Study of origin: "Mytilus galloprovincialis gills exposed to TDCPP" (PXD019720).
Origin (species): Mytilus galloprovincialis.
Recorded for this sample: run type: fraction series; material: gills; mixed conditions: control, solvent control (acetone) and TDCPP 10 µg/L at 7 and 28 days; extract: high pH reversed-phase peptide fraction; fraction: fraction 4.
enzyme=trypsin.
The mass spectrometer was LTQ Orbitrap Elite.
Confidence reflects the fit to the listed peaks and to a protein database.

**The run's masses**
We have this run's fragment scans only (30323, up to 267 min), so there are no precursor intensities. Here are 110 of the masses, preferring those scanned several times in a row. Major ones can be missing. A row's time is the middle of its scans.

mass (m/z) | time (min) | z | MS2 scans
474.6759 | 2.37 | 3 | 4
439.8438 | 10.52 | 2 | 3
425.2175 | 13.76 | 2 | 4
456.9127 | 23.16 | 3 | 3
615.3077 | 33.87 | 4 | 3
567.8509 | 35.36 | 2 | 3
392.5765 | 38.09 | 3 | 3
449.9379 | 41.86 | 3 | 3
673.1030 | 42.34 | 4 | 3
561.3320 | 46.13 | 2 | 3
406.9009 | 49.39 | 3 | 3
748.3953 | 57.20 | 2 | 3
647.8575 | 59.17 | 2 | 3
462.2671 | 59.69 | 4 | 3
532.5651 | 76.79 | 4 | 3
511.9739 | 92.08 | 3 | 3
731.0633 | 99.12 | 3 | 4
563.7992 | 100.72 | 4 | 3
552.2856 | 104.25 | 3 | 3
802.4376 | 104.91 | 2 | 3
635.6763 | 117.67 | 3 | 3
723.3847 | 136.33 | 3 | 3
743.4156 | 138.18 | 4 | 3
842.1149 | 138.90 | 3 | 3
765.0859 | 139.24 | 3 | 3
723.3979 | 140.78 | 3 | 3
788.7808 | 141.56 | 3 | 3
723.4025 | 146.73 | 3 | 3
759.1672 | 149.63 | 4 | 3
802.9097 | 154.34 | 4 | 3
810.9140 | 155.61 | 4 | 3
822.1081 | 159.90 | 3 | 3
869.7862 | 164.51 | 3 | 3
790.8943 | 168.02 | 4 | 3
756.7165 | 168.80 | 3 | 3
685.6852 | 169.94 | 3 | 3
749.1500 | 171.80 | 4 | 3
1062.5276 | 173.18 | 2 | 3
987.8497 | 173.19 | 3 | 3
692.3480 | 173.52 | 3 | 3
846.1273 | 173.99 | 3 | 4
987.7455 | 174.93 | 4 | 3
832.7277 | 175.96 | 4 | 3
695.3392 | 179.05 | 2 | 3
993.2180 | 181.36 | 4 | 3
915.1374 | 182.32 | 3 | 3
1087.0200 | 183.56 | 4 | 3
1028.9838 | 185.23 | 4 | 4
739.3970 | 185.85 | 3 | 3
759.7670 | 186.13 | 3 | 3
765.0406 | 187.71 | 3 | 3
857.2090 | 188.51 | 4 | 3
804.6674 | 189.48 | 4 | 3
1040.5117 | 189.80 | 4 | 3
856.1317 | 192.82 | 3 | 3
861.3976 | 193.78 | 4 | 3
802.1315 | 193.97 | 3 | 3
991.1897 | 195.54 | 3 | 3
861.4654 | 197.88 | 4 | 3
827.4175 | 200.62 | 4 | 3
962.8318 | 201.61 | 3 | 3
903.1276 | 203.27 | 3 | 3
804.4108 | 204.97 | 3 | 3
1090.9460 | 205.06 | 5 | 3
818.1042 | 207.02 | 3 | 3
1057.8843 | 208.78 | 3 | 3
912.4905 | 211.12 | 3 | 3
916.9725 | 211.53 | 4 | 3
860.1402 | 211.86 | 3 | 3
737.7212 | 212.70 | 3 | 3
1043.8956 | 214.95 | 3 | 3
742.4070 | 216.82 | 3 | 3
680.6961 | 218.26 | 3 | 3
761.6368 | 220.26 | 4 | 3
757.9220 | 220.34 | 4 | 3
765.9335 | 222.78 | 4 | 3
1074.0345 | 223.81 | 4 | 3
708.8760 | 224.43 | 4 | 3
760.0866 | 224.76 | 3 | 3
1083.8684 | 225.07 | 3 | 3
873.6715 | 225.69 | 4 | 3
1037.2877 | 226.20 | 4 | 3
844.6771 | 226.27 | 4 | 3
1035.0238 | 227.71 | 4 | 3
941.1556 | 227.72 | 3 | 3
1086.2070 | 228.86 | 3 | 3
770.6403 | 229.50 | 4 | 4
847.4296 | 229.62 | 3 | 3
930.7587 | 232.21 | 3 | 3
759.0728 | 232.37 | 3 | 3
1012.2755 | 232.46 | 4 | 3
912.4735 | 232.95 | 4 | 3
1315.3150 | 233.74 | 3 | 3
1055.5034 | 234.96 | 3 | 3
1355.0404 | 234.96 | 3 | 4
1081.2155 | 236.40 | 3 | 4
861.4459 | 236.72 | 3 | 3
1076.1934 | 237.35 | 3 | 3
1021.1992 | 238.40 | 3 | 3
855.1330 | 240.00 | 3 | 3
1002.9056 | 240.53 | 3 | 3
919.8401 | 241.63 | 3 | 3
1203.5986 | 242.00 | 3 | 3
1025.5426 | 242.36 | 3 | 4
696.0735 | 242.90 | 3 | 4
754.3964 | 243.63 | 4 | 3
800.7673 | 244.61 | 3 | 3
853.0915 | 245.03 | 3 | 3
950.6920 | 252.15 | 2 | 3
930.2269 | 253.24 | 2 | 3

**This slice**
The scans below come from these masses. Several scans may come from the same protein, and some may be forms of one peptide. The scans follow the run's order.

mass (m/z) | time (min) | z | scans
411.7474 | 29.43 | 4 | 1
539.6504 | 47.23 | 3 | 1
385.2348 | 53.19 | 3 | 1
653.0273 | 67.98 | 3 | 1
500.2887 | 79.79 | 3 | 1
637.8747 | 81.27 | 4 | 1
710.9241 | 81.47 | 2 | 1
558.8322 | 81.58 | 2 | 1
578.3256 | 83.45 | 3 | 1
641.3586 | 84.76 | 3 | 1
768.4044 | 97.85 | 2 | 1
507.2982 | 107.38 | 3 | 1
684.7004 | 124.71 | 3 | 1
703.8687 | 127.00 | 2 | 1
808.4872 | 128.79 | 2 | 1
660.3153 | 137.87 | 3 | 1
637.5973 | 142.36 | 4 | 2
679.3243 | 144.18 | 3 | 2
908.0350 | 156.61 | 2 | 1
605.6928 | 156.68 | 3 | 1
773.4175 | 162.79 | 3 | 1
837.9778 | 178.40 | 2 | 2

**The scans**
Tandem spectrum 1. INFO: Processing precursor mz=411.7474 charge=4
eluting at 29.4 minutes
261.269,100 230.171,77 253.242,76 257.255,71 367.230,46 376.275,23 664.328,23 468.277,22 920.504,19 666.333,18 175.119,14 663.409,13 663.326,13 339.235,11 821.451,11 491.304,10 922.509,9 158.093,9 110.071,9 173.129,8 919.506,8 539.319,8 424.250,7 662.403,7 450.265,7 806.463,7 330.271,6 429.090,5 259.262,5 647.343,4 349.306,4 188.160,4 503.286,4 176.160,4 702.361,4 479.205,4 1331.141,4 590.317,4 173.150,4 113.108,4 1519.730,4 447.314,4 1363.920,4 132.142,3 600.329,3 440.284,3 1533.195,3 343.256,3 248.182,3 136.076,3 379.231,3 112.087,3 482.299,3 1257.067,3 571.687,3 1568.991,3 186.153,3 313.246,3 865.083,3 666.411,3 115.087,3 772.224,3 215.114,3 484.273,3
Ions assigned: imm. H = 110.071; cleaved tag = 230.171; a1 = 339.235; b1 = 367.230; y1 = 376.275; a2 = 440.284; b2-H2O = 450.265; b2 = 468.277; y4^2+ = 482.299; y2 = 491.304; y5^2+ = 539.319
Likeliest peptide: (+229.16)-HTVNDK(+229.16)DK(+229.16) [very high]

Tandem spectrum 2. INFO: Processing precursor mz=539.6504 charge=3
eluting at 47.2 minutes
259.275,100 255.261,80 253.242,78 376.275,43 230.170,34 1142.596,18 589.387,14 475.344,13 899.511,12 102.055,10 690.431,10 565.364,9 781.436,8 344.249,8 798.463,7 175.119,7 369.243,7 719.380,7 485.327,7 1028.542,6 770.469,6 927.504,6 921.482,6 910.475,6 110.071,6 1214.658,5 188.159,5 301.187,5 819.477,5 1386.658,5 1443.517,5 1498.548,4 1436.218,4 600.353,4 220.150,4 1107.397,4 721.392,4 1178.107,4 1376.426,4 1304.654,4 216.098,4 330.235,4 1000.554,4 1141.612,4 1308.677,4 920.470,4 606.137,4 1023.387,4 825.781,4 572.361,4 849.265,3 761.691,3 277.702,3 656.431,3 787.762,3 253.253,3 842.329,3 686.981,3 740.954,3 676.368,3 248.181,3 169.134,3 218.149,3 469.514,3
Ions assigned: imm. E = 102.055; cleaved tag = 230.170; y1 = 376.275; y2 = 475.344; b3-NH3 = 565.364; y3-NH3 = 572.361; y3 = 589.387; y4 = 690.431; a5 = 770.469; b5-NH3 = 781.436; b5 = 798.463; y5 = 819.477; a6 = 899.511; b6-NH3 = 910.475; b6 = 927.504; a7 = 1000.554; b7 = 1028.542; b8 = 1142.596; y9-NH3 = 1214.658
Likeliest peptide: (+229.16)-RPVSEETNVK(+229.16) [very high]

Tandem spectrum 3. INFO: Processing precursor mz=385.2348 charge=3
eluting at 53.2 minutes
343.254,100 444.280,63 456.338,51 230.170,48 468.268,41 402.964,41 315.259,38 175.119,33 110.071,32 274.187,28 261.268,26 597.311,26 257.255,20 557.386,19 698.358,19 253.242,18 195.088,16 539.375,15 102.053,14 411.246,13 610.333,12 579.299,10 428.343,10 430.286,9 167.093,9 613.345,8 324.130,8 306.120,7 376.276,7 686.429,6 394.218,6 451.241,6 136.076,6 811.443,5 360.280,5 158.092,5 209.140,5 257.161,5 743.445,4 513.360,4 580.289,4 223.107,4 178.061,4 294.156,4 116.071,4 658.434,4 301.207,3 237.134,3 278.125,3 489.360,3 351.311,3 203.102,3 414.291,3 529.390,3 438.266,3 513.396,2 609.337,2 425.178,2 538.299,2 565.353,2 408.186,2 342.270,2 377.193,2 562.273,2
Ions assigned: imm. H = 110.071; y1-NH3 = 158.092; internal-GH-CO = 167.093; y1 = 175.119; internal-GH = 195.088; internal-HV-CO = 209.140; cleaved tag = 230.170; internal-HV = 237.134; y2-NH3 = 257.161; y2 = 274.187; internal-GHV = 294.156; internal-EGH-H2O = 306.120; a1 = 315.259; internal-EGH = 324.130; b1 = 343.254; y3-NH3 = 394.218; y3 = 411.246; internal-TEGH = 425.178; a2 = 428.343; y4-NH3 = 451.241; b2 = 456.338; y4 = 468.268; a3 = 529.390; b3-H2O = 539.375; b3 = 557.386; y5-H2O = 579.299; y5-NH3 = 580.289; y5 = 597.311; a4 = 658.434; b4 = 686.429; y6 = 698.358; b5 = 743.445; y7 = 811.443
Likeliest peptide: (+229.16)-LITEGHVR [very high]

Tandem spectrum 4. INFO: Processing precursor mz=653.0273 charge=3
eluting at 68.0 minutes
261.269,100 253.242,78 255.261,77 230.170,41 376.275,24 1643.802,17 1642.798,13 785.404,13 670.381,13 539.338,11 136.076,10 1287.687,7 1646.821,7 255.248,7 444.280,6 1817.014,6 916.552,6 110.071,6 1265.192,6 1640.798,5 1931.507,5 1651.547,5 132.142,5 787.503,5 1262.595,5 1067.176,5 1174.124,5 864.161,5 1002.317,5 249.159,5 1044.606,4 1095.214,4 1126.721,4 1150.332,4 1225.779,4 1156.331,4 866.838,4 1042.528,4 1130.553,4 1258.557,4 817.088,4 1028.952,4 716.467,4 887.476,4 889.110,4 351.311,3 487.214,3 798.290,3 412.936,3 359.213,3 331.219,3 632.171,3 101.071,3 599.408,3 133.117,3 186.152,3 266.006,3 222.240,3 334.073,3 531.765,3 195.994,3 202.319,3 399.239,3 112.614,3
Ions assigned: imm. Q = 101.071; imm. Y = 136.076; cleaved tag = 230.170; a1 = 331.219; b1 = 359.213; y1 = 376.275; y2 = 539.338; y3 = 670.381; b2 = 716.467; y4 = 785.404; b3 = 787.503; b4 = 916.552; b5 = 1044.606; b7 = 1287.687
Likeliest peptide: (+229.16)-EK(+229.16)AEQQDMYK(+229.16) [very high]

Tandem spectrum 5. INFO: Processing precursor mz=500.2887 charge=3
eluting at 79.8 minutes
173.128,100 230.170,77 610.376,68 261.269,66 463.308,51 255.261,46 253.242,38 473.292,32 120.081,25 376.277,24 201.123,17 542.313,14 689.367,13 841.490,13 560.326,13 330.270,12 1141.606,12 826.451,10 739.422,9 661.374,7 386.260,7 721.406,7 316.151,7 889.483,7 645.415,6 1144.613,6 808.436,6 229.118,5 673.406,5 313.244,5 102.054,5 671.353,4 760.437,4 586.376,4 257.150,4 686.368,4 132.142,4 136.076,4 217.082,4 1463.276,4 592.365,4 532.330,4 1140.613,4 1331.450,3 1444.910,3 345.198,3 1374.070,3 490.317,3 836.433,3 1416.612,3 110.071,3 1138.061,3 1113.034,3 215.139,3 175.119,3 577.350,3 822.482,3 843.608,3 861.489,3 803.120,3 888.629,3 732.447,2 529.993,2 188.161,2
Ions assigned: imm. E = 102.054; imm. F = 120.081; a2 = 173.128; b2 = 201.123; internal-SE = 217.082; internal-LD = 229.118; cleaved tag = 230.170; b3 = 316.151; y1 = 376.277; y2 = 463.308; internal-DK(+229.16) = 473.292; internal-DK(+229.16)S-H2O = 542.313; internal-DK(+229.16)S = 560.326; internal-LDK(+229.16) = 586.376; y6^2+ = 592.365; y3 = 610.376; a4 = 645.415; b4 = 673.406; internal-DK(+229.16)SE = 689.367; y4-H2O = 721.406; a5 = 732.447; y4 = 739.422; b5 = 760.437; y5-H2O = 808.436; y5 = 826.451; a6 = 861.489; b6 = 889.483
Likeliest peptide: SLDK(+229.16)SEFSK(+229.16) [very high]

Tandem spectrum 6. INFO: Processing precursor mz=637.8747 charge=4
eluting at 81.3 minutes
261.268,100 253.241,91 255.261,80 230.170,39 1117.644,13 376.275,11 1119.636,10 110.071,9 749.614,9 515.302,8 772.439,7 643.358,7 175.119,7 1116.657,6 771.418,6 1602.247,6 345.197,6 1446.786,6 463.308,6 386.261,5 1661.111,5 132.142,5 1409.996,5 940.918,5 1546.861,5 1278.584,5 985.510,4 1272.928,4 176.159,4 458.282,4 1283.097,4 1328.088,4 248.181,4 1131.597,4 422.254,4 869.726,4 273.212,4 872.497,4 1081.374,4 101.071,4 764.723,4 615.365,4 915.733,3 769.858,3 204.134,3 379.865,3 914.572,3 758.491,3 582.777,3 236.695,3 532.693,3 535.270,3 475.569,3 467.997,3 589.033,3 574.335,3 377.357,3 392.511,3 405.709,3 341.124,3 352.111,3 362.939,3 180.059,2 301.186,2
Ions assigned: imm. Q = 101.071; cleaved tag = 230.170; b1 = 345.197; y1 = 376.275; b2 = 458.282; b3 = 515.302; a4 = 615.365; b4 = 643.358; b5 = 771.418; b7 = 985.510
Likeliest peptide: (+229.16)-DLGQQVDQK(+229.16)EDTK(+229.16)K(+229.16) [high]

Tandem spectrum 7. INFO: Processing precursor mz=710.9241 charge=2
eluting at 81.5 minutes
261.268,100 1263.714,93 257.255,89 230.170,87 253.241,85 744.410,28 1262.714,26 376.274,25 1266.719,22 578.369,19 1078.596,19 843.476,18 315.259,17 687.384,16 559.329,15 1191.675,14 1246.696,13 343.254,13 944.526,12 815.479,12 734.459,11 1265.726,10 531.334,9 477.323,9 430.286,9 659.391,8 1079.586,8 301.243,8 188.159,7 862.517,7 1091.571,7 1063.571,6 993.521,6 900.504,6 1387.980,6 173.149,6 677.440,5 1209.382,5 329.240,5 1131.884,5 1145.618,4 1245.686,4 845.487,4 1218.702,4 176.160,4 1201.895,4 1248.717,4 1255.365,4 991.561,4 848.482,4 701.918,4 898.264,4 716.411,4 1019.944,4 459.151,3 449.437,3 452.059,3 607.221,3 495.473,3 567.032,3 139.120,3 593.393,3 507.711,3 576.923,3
Ions assigned: cleaved tag = 230.170; a1 = 315.259; b1 = 343.254; y1 = 376.274; b2 = 430.286; y2 = 477.323; a3 = 531.334; b3 = 559.329; y3 = 578.369; a4 = 659.391; y4 = 677.440; b4 = 687.384; precursor-H2O^2+ = 701.918; a5 = 716.411; y5 = 734.459; b5 = 744.410; a6 = 815.479; b6 = 843.476; y6-NH3 = 845.487; y6 = 862.517; b7 = 944.526; y7 = 991.561; y8 = 1078.596
Likeliest peptide: (+229.16)-LSEQGVTTK(+229.16) [very high]

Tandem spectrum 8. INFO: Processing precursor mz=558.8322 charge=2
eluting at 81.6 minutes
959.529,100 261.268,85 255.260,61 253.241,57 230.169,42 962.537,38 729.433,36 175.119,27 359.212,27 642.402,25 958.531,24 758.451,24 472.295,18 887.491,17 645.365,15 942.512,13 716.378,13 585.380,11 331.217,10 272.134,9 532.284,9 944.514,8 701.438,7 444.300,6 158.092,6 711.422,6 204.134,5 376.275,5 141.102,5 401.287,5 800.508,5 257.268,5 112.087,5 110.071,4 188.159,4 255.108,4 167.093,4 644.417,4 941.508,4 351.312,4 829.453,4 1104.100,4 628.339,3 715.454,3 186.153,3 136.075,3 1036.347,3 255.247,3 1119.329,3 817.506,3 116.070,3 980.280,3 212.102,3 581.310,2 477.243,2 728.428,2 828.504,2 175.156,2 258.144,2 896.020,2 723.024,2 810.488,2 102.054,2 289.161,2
Ions assigned: imm. E = 102.054; imm. R-NH3 = 112.087; y1-NH3 = 158.092; y1 = 175.119; cleaved tag = 230.169; internal-LGS = 258.144; y2-NH3 = 272.134; y2 = 289.161; a1 = 331.217; b1 = 359.212; a2 = 444.300; b2 = 472.295; y5 = 532.284; b3 = 585.380; y6-NH3 = 628.339; b4 = 642.402; y6 = 645.365; a5 = 701.438; b5-H2O = 711.422; b5 = 729.433; y7 = 758.451; a6 = 800.508; b6-H2O = 810.488; b6 = 828.504
Likeliest peptide: (+229.16)-EILGSVNR [very high]

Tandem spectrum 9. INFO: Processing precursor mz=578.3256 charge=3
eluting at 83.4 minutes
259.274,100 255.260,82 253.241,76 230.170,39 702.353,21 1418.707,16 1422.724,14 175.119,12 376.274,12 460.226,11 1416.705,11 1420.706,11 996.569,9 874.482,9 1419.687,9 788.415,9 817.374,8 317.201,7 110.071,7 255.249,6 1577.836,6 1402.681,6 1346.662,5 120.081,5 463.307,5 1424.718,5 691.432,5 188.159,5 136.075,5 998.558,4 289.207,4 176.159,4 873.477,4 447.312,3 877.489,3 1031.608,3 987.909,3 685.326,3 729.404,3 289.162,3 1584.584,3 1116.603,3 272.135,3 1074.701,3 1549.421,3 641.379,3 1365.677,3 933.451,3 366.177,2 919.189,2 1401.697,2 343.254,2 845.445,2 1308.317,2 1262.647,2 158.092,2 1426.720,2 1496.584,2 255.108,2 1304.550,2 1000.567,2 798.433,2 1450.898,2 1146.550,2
Ions assigned: y1-NH3 = 158.092; y1 = 175.119; cleaved tag = 230.170; y2-NH3 = 272.135; y2 = 289.162; a1 = 289.207; b1 = 317.201; y4 = 460.226; y6-NH3 = 685.326; y6 = 702.353; y7 = 817.374; b5 = 1031.608
Likeliest peptide: (+229.16)-SLK(+229.16)EDLEGNNR [high]

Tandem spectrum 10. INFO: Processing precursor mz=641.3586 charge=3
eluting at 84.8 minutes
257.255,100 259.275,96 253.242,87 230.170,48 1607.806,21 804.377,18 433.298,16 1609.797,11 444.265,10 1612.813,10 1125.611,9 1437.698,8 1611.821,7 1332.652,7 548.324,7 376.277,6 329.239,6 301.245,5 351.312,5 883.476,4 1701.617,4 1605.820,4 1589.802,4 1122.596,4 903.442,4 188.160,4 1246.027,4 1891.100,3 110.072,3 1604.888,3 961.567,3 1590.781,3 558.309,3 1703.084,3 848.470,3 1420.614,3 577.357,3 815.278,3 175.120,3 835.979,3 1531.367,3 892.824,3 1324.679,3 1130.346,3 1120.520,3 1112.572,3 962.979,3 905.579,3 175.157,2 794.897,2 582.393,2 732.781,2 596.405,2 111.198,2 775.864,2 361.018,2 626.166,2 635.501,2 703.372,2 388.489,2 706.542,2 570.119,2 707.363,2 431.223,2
Ions assigned: cleaved tag = 230.170; a1 = 301.245; b1 = 329.239; y1 = 376.277; y2 = 433.298; b2 = 444.265; y3 = 548.324; b3 = 558.309; b5 = 804.377; b6 = 903.442; y4 = 905.579
Likeliest peptide: (+229.16)-VDNMDVNK(+229.16)DGK(+229.16) [high]

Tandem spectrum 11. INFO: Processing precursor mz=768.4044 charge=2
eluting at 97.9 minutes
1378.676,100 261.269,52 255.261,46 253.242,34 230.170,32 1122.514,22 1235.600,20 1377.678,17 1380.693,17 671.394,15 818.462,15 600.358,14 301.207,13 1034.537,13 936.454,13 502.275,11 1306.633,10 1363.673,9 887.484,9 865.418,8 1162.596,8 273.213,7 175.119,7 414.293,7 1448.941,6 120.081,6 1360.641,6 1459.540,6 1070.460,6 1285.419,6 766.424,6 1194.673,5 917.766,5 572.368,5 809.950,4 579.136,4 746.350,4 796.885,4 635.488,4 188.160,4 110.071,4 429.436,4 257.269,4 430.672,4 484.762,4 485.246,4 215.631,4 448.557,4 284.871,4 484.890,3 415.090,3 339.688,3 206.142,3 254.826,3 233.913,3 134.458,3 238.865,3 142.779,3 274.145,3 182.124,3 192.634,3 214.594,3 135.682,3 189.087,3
Ions assigned: imm. F = 120.081; y1 = 175.119; cleaved tag = 230.170; a1 = 273.213; b1 = 301.207; b2 = 414.293; y4-NH3 = 485.246; y4 = 502.275; b4 = 600.358; b5 = 671.394; b6 = 818.462; y7 = 865.418; b7-H2O = 887.484; y8 = 936.454; b8 = 1034.537; y10 = 1122.514; b9 = 1162.596; y11 = 1235.600
Likeliest peptide: (+229.16)-ALGEAFSEQAQR [very high]

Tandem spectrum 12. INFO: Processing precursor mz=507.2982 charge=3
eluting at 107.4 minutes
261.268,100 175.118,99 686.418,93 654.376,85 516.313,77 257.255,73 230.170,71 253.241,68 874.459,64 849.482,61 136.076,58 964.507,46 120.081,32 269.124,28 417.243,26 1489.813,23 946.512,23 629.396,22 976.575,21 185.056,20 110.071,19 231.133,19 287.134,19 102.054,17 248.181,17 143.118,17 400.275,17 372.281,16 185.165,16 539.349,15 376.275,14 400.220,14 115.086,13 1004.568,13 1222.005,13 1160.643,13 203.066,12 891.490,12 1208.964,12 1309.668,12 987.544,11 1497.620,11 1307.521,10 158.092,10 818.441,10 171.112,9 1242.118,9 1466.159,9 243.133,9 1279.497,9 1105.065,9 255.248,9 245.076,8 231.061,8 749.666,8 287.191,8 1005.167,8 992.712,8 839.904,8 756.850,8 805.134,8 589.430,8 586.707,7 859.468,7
Ions assigned: imm. E = 102.054; imm. Y = 136.076; internal-GI-CO = 143.118; y1-NH3 = 158.092; internal-GI = 171.112; y1 = 175.118; cleaved tag = 230.170; internal-LE = 243.133; y2-NH3 = 287.134; b1 = 287.191; a2 = 372.281; y3-NH3 = 400.220; b2 = 400.275; y3 = 417.243; y4 = 516.313; b3-NH3 = 539.349; y5 = 629.396; b4-NH3 = 654.376; y6 = 686.418; y7 = 849.482; b6-NH3 = 874.459; b6 = 891.490; y8 = 964.507; a7 = 976.575; b7-NH3 = 987.544; b7 = 1004.568
Likeliest peptide: (+229.16)-GIRDYGIVLER [very high]

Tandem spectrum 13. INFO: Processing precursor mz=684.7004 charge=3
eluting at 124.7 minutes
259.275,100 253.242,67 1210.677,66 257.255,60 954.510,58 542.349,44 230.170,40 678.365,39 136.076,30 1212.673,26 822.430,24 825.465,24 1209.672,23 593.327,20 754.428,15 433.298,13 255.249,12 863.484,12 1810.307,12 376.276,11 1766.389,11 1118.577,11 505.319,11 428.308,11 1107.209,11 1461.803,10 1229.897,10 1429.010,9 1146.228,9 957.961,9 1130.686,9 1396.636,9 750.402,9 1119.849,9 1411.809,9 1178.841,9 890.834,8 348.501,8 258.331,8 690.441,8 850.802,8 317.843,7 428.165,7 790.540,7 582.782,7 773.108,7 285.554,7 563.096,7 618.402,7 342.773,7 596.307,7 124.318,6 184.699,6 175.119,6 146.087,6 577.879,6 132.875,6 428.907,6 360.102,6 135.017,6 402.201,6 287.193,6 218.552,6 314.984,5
Ions assigned: imm. Y = 136.076; cleaved tag = 230.170; y1 = 376.276; b2 = 428.308; y2 = 433.298; b3 = 542.349; y3 = 593.327; b5 = 754.428; y5 = 822.430; b6 = 825.465; b7 = 954.510
Likeliest peptide: (+229.16)-VVNPDAEYLTQC(+57.02)GK(+229.16) [very high]

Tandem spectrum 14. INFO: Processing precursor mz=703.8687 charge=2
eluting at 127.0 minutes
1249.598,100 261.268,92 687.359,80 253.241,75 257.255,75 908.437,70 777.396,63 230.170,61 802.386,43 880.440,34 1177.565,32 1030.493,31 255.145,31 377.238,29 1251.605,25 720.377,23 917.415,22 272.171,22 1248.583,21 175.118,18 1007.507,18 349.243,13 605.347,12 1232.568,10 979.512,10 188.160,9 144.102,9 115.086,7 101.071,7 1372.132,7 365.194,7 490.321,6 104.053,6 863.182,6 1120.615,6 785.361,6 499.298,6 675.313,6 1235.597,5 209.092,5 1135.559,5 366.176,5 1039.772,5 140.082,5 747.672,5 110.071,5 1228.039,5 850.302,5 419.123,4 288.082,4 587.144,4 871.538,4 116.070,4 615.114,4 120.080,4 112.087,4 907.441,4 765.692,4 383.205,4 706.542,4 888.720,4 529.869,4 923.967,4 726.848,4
Ions assigned: imm. Q = 101.071; imm. M = 104.053; imm. R-NH3 = 112.087; imm. F = 120.080; y1 = 175.118; cleaved tag = 230.170; y2-NH3 = 255.145; y2 = 272.171; internal-DDG = 288.082; a1 = 349.243; b1 = 377.238; y3-NH3 = 383.205; internal-DDGM = 419.123; b2 = 490.321; y4 = 499.298; b3 = 605.347; y6 = 687.359; b4 = 720.377; b5 = 777.396; y7-NH3 = 785.361; y7 = 802.386; a6 = 880.440; b6 = 908.437; y8 = 917.415; a7 = 979.512; b7 = 1007.507; y9 = 1030.493; b8 = 1135.559
Likeliest peptide: (+229.16)-FLDDGMVQPR [very high]

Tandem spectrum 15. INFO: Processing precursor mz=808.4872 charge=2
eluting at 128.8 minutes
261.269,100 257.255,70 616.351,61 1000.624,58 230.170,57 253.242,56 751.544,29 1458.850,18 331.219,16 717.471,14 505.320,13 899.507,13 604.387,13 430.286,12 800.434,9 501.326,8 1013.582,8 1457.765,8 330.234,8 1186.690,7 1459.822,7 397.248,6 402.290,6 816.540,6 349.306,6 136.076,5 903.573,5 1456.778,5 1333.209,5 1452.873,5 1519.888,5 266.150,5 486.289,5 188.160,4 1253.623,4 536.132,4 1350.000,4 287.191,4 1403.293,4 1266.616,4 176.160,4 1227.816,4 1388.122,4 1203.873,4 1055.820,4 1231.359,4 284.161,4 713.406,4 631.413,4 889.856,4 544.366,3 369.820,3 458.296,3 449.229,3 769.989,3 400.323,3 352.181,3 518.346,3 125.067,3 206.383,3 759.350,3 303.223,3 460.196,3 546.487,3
Ions assigned: cleaved tag = 230.170; internal-PSV-H2O = 266.150; internal-PSV = 284.161; a1 = 303.223; b1 = 331.219; internal-PSVL = 397.248; a2 = 402.290; b2 = 430.286; b3 = 501.326; y2 = 505.320; y3 = 604.387; b4 = 616.351; b5 = 713.406; y4 = 717.471; b6 = 800.434; y5 = 816.540; b7 = 899.507; y6 = 903.573; y7 = 1000.624; y9 = 1186.690
Likeliest peptide: (+229.16)-TVADPSVLVEK(+229.16) [very high]

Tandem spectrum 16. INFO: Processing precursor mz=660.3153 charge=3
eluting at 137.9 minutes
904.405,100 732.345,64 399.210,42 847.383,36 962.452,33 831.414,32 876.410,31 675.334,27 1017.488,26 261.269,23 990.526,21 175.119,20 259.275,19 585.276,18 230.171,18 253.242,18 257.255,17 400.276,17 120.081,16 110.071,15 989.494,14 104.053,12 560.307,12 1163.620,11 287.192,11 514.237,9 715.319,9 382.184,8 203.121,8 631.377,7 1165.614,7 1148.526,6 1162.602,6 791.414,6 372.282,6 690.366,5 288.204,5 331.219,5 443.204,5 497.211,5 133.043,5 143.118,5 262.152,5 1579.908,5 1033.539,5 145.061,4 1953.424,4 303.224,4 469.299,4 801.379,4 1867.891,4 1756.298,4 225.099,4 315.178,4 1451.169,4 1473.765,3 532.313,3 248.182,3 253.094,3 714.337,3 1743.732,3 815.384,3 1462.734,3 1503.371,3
Ions assigned: imm. M = 104.053; imm. H = 110.071; imm. F = 120.081; imm. C(cam) = 133.043; y1 = 175.119; internal-HS = 225.099; cleaved tag = 230.171; internal-DH = 253.094; y2 = 262.152; b1 = 287.192; a2 = 372.282; y3-NH3 = 382.184; y3 = 399.210; b2 = 400.276; y4-NH3 = 497.211; y4 = 514.237; a3 = 532.313; b3 = 560.307; y5 = 585.276; b4 = 675.334; y6-NH3 = 715.319; y7 = 831.414; b6 = 847.383; a7 = 876.410; b7 = 904.405; y8 = 962.452; a8 = 989.494; b8 = 1017.488; b9 = 1148.526
Likeliest peptide: (+229.16)-GLC(+57.02)DGN(+0.98)GIMVFADHSR [very high]

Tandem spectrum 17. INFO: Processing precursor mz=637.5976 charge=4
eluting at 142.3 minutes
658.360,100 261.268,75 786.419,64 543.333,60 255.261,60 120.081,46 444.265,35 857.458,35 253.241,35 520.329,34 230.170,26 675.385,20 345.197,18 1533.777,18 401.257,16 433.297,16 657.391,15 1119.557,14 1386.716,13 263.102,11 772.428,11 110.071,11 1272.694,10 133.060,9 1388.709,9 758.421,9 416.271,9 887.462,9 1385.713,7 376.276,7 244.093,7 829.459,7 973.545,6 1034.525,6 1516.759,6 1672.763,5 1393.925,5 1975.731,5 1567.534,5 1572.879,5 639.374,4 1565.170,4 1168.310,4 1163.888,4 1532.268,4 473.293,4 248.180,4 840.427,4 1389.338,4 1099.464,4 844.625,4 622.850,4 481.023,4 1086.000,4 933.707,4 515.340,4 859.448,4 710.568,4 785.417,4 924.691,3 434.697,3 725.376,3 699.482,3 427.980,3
Ions assigned: imm. H = 110.071; imm. F = 120.081; cleaved tag = 230.170; internal-DQ = 244.093; internal-FD = 263.102; b1 = 345.197; y1 = 376.276; a2 = 416.271; y2 = 433.297; b2 = 444.265; internal-DK(+229.16) = 473.293; a3 = 515.340; y3 = 520.329; b3 = 543.333; y7^2+ = 622.850; y4-H2O = 639.374; y4 = 657.391; b4 = 658.360; internal-DK(+229.16)DH = 725.376; a5 = 758.421; b5 = 786.419; a6 = 829.459; b6-NH3 = 840.427; b6 = 857.458; b8 = 1119.557
Likeliest peptide: (+229.16)-DVVDQAFDALDK(+229.16)DHSGK(+229.16) [very high]

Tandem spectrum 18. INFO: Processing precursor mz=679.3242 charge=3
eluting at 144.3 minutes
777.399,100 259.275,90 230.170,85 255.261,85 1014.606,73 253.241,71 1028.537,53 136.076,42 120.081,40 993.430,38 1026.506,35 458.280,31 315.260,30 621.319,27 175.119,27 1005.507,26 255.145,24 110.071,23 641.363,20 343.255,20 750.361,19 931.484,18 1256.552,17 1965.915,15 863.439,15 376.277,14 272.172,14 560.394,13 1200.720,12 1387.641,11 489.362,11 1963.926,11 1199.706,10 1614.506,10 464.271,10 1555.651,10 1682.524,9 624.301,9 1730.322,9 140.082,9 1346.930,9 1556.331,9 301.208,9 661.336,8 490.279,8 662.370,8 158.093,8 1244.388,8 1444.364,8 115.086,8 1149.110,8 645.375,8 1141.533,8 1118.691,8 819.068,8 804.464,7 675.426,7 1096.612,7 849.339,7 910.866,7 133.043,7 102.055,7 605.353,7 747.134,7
Ions assigned: imm. E = 102.055; imm. F = 120.081; imm. C(cam) = 133.043; imm. Y = 136.076; y1-NH3 = 158.093; y1 = 175.119; cleaved tag = 230.170; y2-NH3 = 255.145; y2 = 272.172; b1 = 301.208; b2 = 464.271; y4 = 490.279; y5 = 621.319; b3 = 624.301; y6 = 750.361; y7 = 863.439; b6-NH3 = 993.430; y8 = 1026.506; y9 = 1141.533; y10 = 1256.552
Likeliest peptide: (+229.16)-AYC(+57.02)RDDYLEMFAPR [very high]

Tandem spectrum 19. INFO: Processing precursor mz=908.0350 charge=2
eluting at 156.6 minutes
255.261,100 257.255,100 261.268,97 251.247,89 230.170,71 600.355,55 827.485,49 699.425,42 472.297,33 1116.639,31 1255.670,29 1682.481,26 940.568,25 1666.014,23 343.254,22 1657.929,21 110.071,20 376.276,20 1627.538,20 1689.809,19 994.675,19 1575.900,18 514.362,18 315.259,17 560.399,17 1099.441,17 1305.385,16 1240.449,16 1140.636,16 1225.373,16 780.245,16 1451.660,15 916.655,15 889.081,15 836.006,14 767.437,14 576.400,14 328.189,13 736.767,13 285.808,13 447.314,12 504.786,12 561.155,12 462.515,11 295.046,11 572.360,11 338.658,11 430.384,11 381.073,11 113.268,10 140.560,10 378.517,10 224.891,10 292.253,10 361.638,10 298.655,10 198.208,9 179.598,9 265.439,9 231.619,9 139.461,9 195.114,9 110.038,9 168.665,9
Ions assigned: cleaved tag = 230.170; a1 = 315.259; b1 = 343.254; y1 = 376.276; y2 = 447.314; b2 = 472.297; y3 = 560.399; a3 = 572.360; b3 = 600.355; b4 = 699.425; b5 = 827.485; b6 = 940.568; y8 = 1116.639; b8 = 1140.636; b9 = 1255.670
Likeliest peptide: (+229.16)-LEQVQLAEDLAK(+229.16) [very high]

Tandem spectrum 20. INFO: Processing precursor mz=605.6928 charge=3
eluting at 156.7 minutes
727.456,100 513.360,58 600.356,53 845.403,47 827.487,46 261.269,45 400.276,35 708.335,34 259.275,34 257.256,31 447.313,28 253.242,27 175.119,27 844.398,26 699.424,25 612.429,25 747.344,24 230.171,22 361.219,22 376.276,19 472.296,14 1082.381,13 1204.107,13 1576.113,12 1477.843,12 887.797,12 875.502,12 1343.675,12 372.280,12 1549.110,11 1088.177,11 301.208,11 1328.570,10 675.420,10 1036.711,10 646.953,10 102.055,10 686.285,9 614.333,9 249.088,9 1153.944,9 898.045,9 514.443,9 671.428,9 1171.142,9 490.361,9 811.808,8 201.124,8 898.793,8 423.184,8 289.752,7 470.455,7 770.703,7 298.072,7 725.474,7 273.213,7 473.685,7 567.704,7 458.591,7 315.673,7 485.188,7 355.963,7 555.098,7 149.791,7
Same neutral mass as scan 19, in a different charge state and at about the same time. Recurring here: scan 19's b2, b3, b4, b5, y1 and y2.
Ions assigned: imm. E = 102.055; cleaved tag = 230.171; y1 = 376.276; y2 = 447.313; b2 = 472.296; b3 = 600.356; a4 = 671.428; y4 = 675.420; b4 = 699.424; b5 = 827.487; y6 = 875.502
Likeliest peptide: (+229.16)-LEQVQLAEDLAK(+229.16) [very high]

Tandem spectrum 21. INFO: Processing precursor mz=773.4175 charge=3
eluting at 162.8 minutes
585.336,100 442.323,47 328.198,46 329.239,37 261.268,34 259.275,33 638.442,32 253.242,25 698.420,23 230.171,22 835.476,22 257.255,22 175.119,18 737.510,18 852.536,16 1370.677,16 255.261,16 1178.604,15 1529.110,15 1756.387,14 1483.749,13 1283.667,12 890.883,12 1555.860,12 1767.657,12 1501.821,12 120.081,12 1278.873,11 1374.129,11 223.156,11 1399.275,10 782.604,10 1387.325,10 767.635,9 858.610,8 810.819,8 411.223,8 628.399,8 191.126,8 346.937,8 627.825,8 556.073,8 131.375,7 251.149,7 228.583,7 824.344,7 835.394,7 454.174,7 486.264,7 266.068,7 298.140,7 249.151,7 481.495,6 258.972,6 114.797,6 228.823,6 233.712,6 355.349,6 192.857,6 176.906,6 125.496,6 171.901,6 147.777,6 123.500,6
Ions assigned: y1 = 175.119; cleaved tag = 230.171; internal-PEA = 298.140; b1 = 329.239; internal-PVVD = 411.223; b2 = 442.323; y5 = 585.336; b4 = 638.442; y6 = 698.420; b5 = 737.510; y7 = 835.476; b6 = 852.536; y10 = 1178.604; b10 = 1370.677; b11 = 1483.749
Likeliest peptide: (+229.16)-VIPVVDQC(+57.02)DDLHIPEALR [very high]

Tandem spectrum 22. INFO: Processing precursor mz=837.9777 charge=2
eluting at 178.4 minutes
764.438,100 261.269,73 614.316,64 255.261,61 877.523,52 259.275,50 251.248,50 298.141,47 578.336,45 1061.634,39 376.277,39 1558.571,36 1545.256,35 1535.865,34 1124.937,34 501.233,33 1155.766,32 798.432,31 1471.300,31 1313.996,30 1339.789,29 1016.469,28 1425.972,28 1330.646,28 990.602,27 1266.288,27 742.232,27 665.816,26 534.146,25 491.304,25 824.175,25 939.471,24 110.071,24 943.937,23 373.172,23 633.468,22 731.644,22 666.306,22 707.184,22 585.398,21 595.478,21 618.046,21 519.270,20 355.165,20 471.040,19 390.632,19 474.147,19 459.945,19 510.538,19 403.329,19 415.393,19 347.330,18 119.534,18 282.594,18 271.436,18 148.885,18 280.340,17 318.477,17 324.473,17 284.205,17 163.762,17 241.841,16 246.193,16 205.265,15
Ions assigned: b3-H2O = 298.141; b4-H2O = 355.165; b4 = 373.172; y1 = 376.277; y2 = 491.304; b5 = 501.233; y3 = 578.336; b6 = 614.316; y5 = 764.438; b8 = 798.432; y6 = 877.523; y7 = 990.602; y8 = 1061.634
Likeliest peptide: (+42.01)-ATTGQLALLSVSDK(+229.16) [very high]

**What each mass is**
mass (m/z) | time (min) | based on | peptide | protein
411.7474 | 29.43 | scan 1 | (+229.16)-HTVNDK(+229.16)DK(+229.16) | Uncharacterized protein (A0A8B6CQ38)
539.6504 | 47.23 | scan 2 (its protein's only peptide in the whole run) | (+229.16)-RPVSEETNVK(+229.16) | Uncharacterized protein (A0A8B6F6B7) (rests on one peptide)
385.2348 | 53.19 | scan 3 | (+229.16)-LITEGHVR | Probable glutamine--tRNA ligase (A0A8B6FWA8)
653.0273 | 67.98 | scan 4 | (+229.16)-EK(+229.16)AEQQDMYK(+229.16) | CCDC81 HU domain-containing protein (A0A8B6F1W6)
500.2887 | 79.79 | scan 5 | SLDK(+229.16)SEFSK(+229.16) | EF-hand domain-containing protein (A0A3R5Q145)
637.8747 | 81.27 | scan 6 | (+229.16)-DLGQQVDQK(+229.16)EDTK(+229.16)K(+229.16) | CCDC81 HU domain-containing protein (A0A8B6F1W6)
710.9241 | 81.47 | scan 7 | (+229.16)-LSEQGVTTK(+229.16) | LIM zinc-binding domain-containing protein (A0A8B6FBW2)
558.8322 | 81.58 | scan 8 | (+229.16)-EILGSVNR | CCDC81 HU domain-containing protein (A0A8B6F1W6)
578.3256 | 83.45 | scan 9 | (+229.16)-SLK(+229.16)EDLEGNNR | Uncharacterized protein (A0A8B6CQ38)
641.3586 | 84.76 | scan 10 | (+229.16)-VDNMDVNK(+229.16)DGK(+229.16) | Calmodulin (A0A8B6HRY0)
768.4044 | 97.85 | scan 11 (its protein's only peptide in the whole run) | (+229.16)-ALGEAFSEQAQR | Arfaptin (A0A8B6EKJ7) (rests on one peptide)
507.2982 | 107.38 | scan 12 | (+229.16)-GIRDYGIVLER | EF-hand domain-containing protein (A0A3R5Q145)
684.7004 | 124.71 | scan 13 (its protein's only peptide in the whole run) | (+229.16)-VVNPDAEYLTQC(+57.02)GK(+229.16) | Uncharacterized protein (A0A3L5TR23) (rests on one peptide)
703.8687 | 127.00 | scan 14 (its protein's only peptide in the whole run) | (+229.16)-FLDDGMVQPR | Palmitoyl-protein thioesterase 1 (A0A8B6D6E2) (rests on one peptide)
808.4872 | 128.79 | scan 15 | (+229.16)-TVADPSVLVEK(+229.16) | Bifunctional purine biosynthesis protein ATIC (A0A8B6CPA4)
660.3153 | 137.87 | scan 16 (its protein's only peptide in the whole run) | (+229.16)-GLC(+57.02)DGN(+0.98)GIMVFADHSR | MORN repeat-containing protein 4 (A0A8B6GRF6) (rests on one peptide)
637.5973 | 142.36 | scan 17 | (+229.16)-DVVDQAFDALDK(+229.16)DHSGK(+229.16) | EF-hand domain-containing protein (A0A3R5Q145)
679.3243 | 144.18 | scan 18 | (+229.16)-AYC(+57.02)RDDYLEMFAPR | LIM zinc-binding domain-containing protein (A0A8B6FBW2)
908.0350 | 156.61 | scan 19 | (+229.16)-LEQVQLAEDLAK(+229.16) | CCDC81 HU domain-containing protein (A0A8B6F1W6)
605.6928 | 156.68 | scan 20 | (+229.16)-LEQVQLAEDLAK(+229.16) | CCDC81 HU domain-containing protein (A0A8B6F1W6)
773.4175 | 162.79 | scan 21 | (+229.16)-VIPVVDQC(+57.02)DDLHIPEALR | TIR domain-containing protein (A0A8B6CSD7)
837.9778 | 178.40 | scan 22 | (+42.01)-ATTGQLALLSVSDK(+229.16) | Bifunctional purine biosynthesis protein ATIC (A0A8B6CPA4)

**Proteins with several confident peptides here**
- Scans 1 and 9: 2 peptides of Uncharacterized protein (MGAL_10B073562, A0A8B6CQ38). These scans cover residues 200-210 and 560-567 of its 1284 residues.
- Scans 4, 6, 8, 19 and 20: 4 peptides of CCDC81 HU domain-containing protein (MGAL_10B040399, A0A8B6F1W6). These scans cover residues 18-25, 439-452, 464-475 and 483-492 of its 659 residues.
- Scans 5, 12 and 17: 3 peptides of EF-hand domain-containing protein (AM593_08310, A0A3R5Q145). These scans cover residues 58-94 of its 181 residues.
- Scans 7 and 18: 2 peptides of LIM zinc-binding domain-containing protein (MGAL_10B092248A, A0A8B6FBW2). These scans cover residues 308-316 and 425-438 of its 554 residues.
- Scans 15 and 22: 2 peptides of Bifunctional purine biosynthesis protein ATIC (MGAL_10B056765, A0A8B6CPA4). These scans cover residues 2-15 and 110-120 of its 367 residues.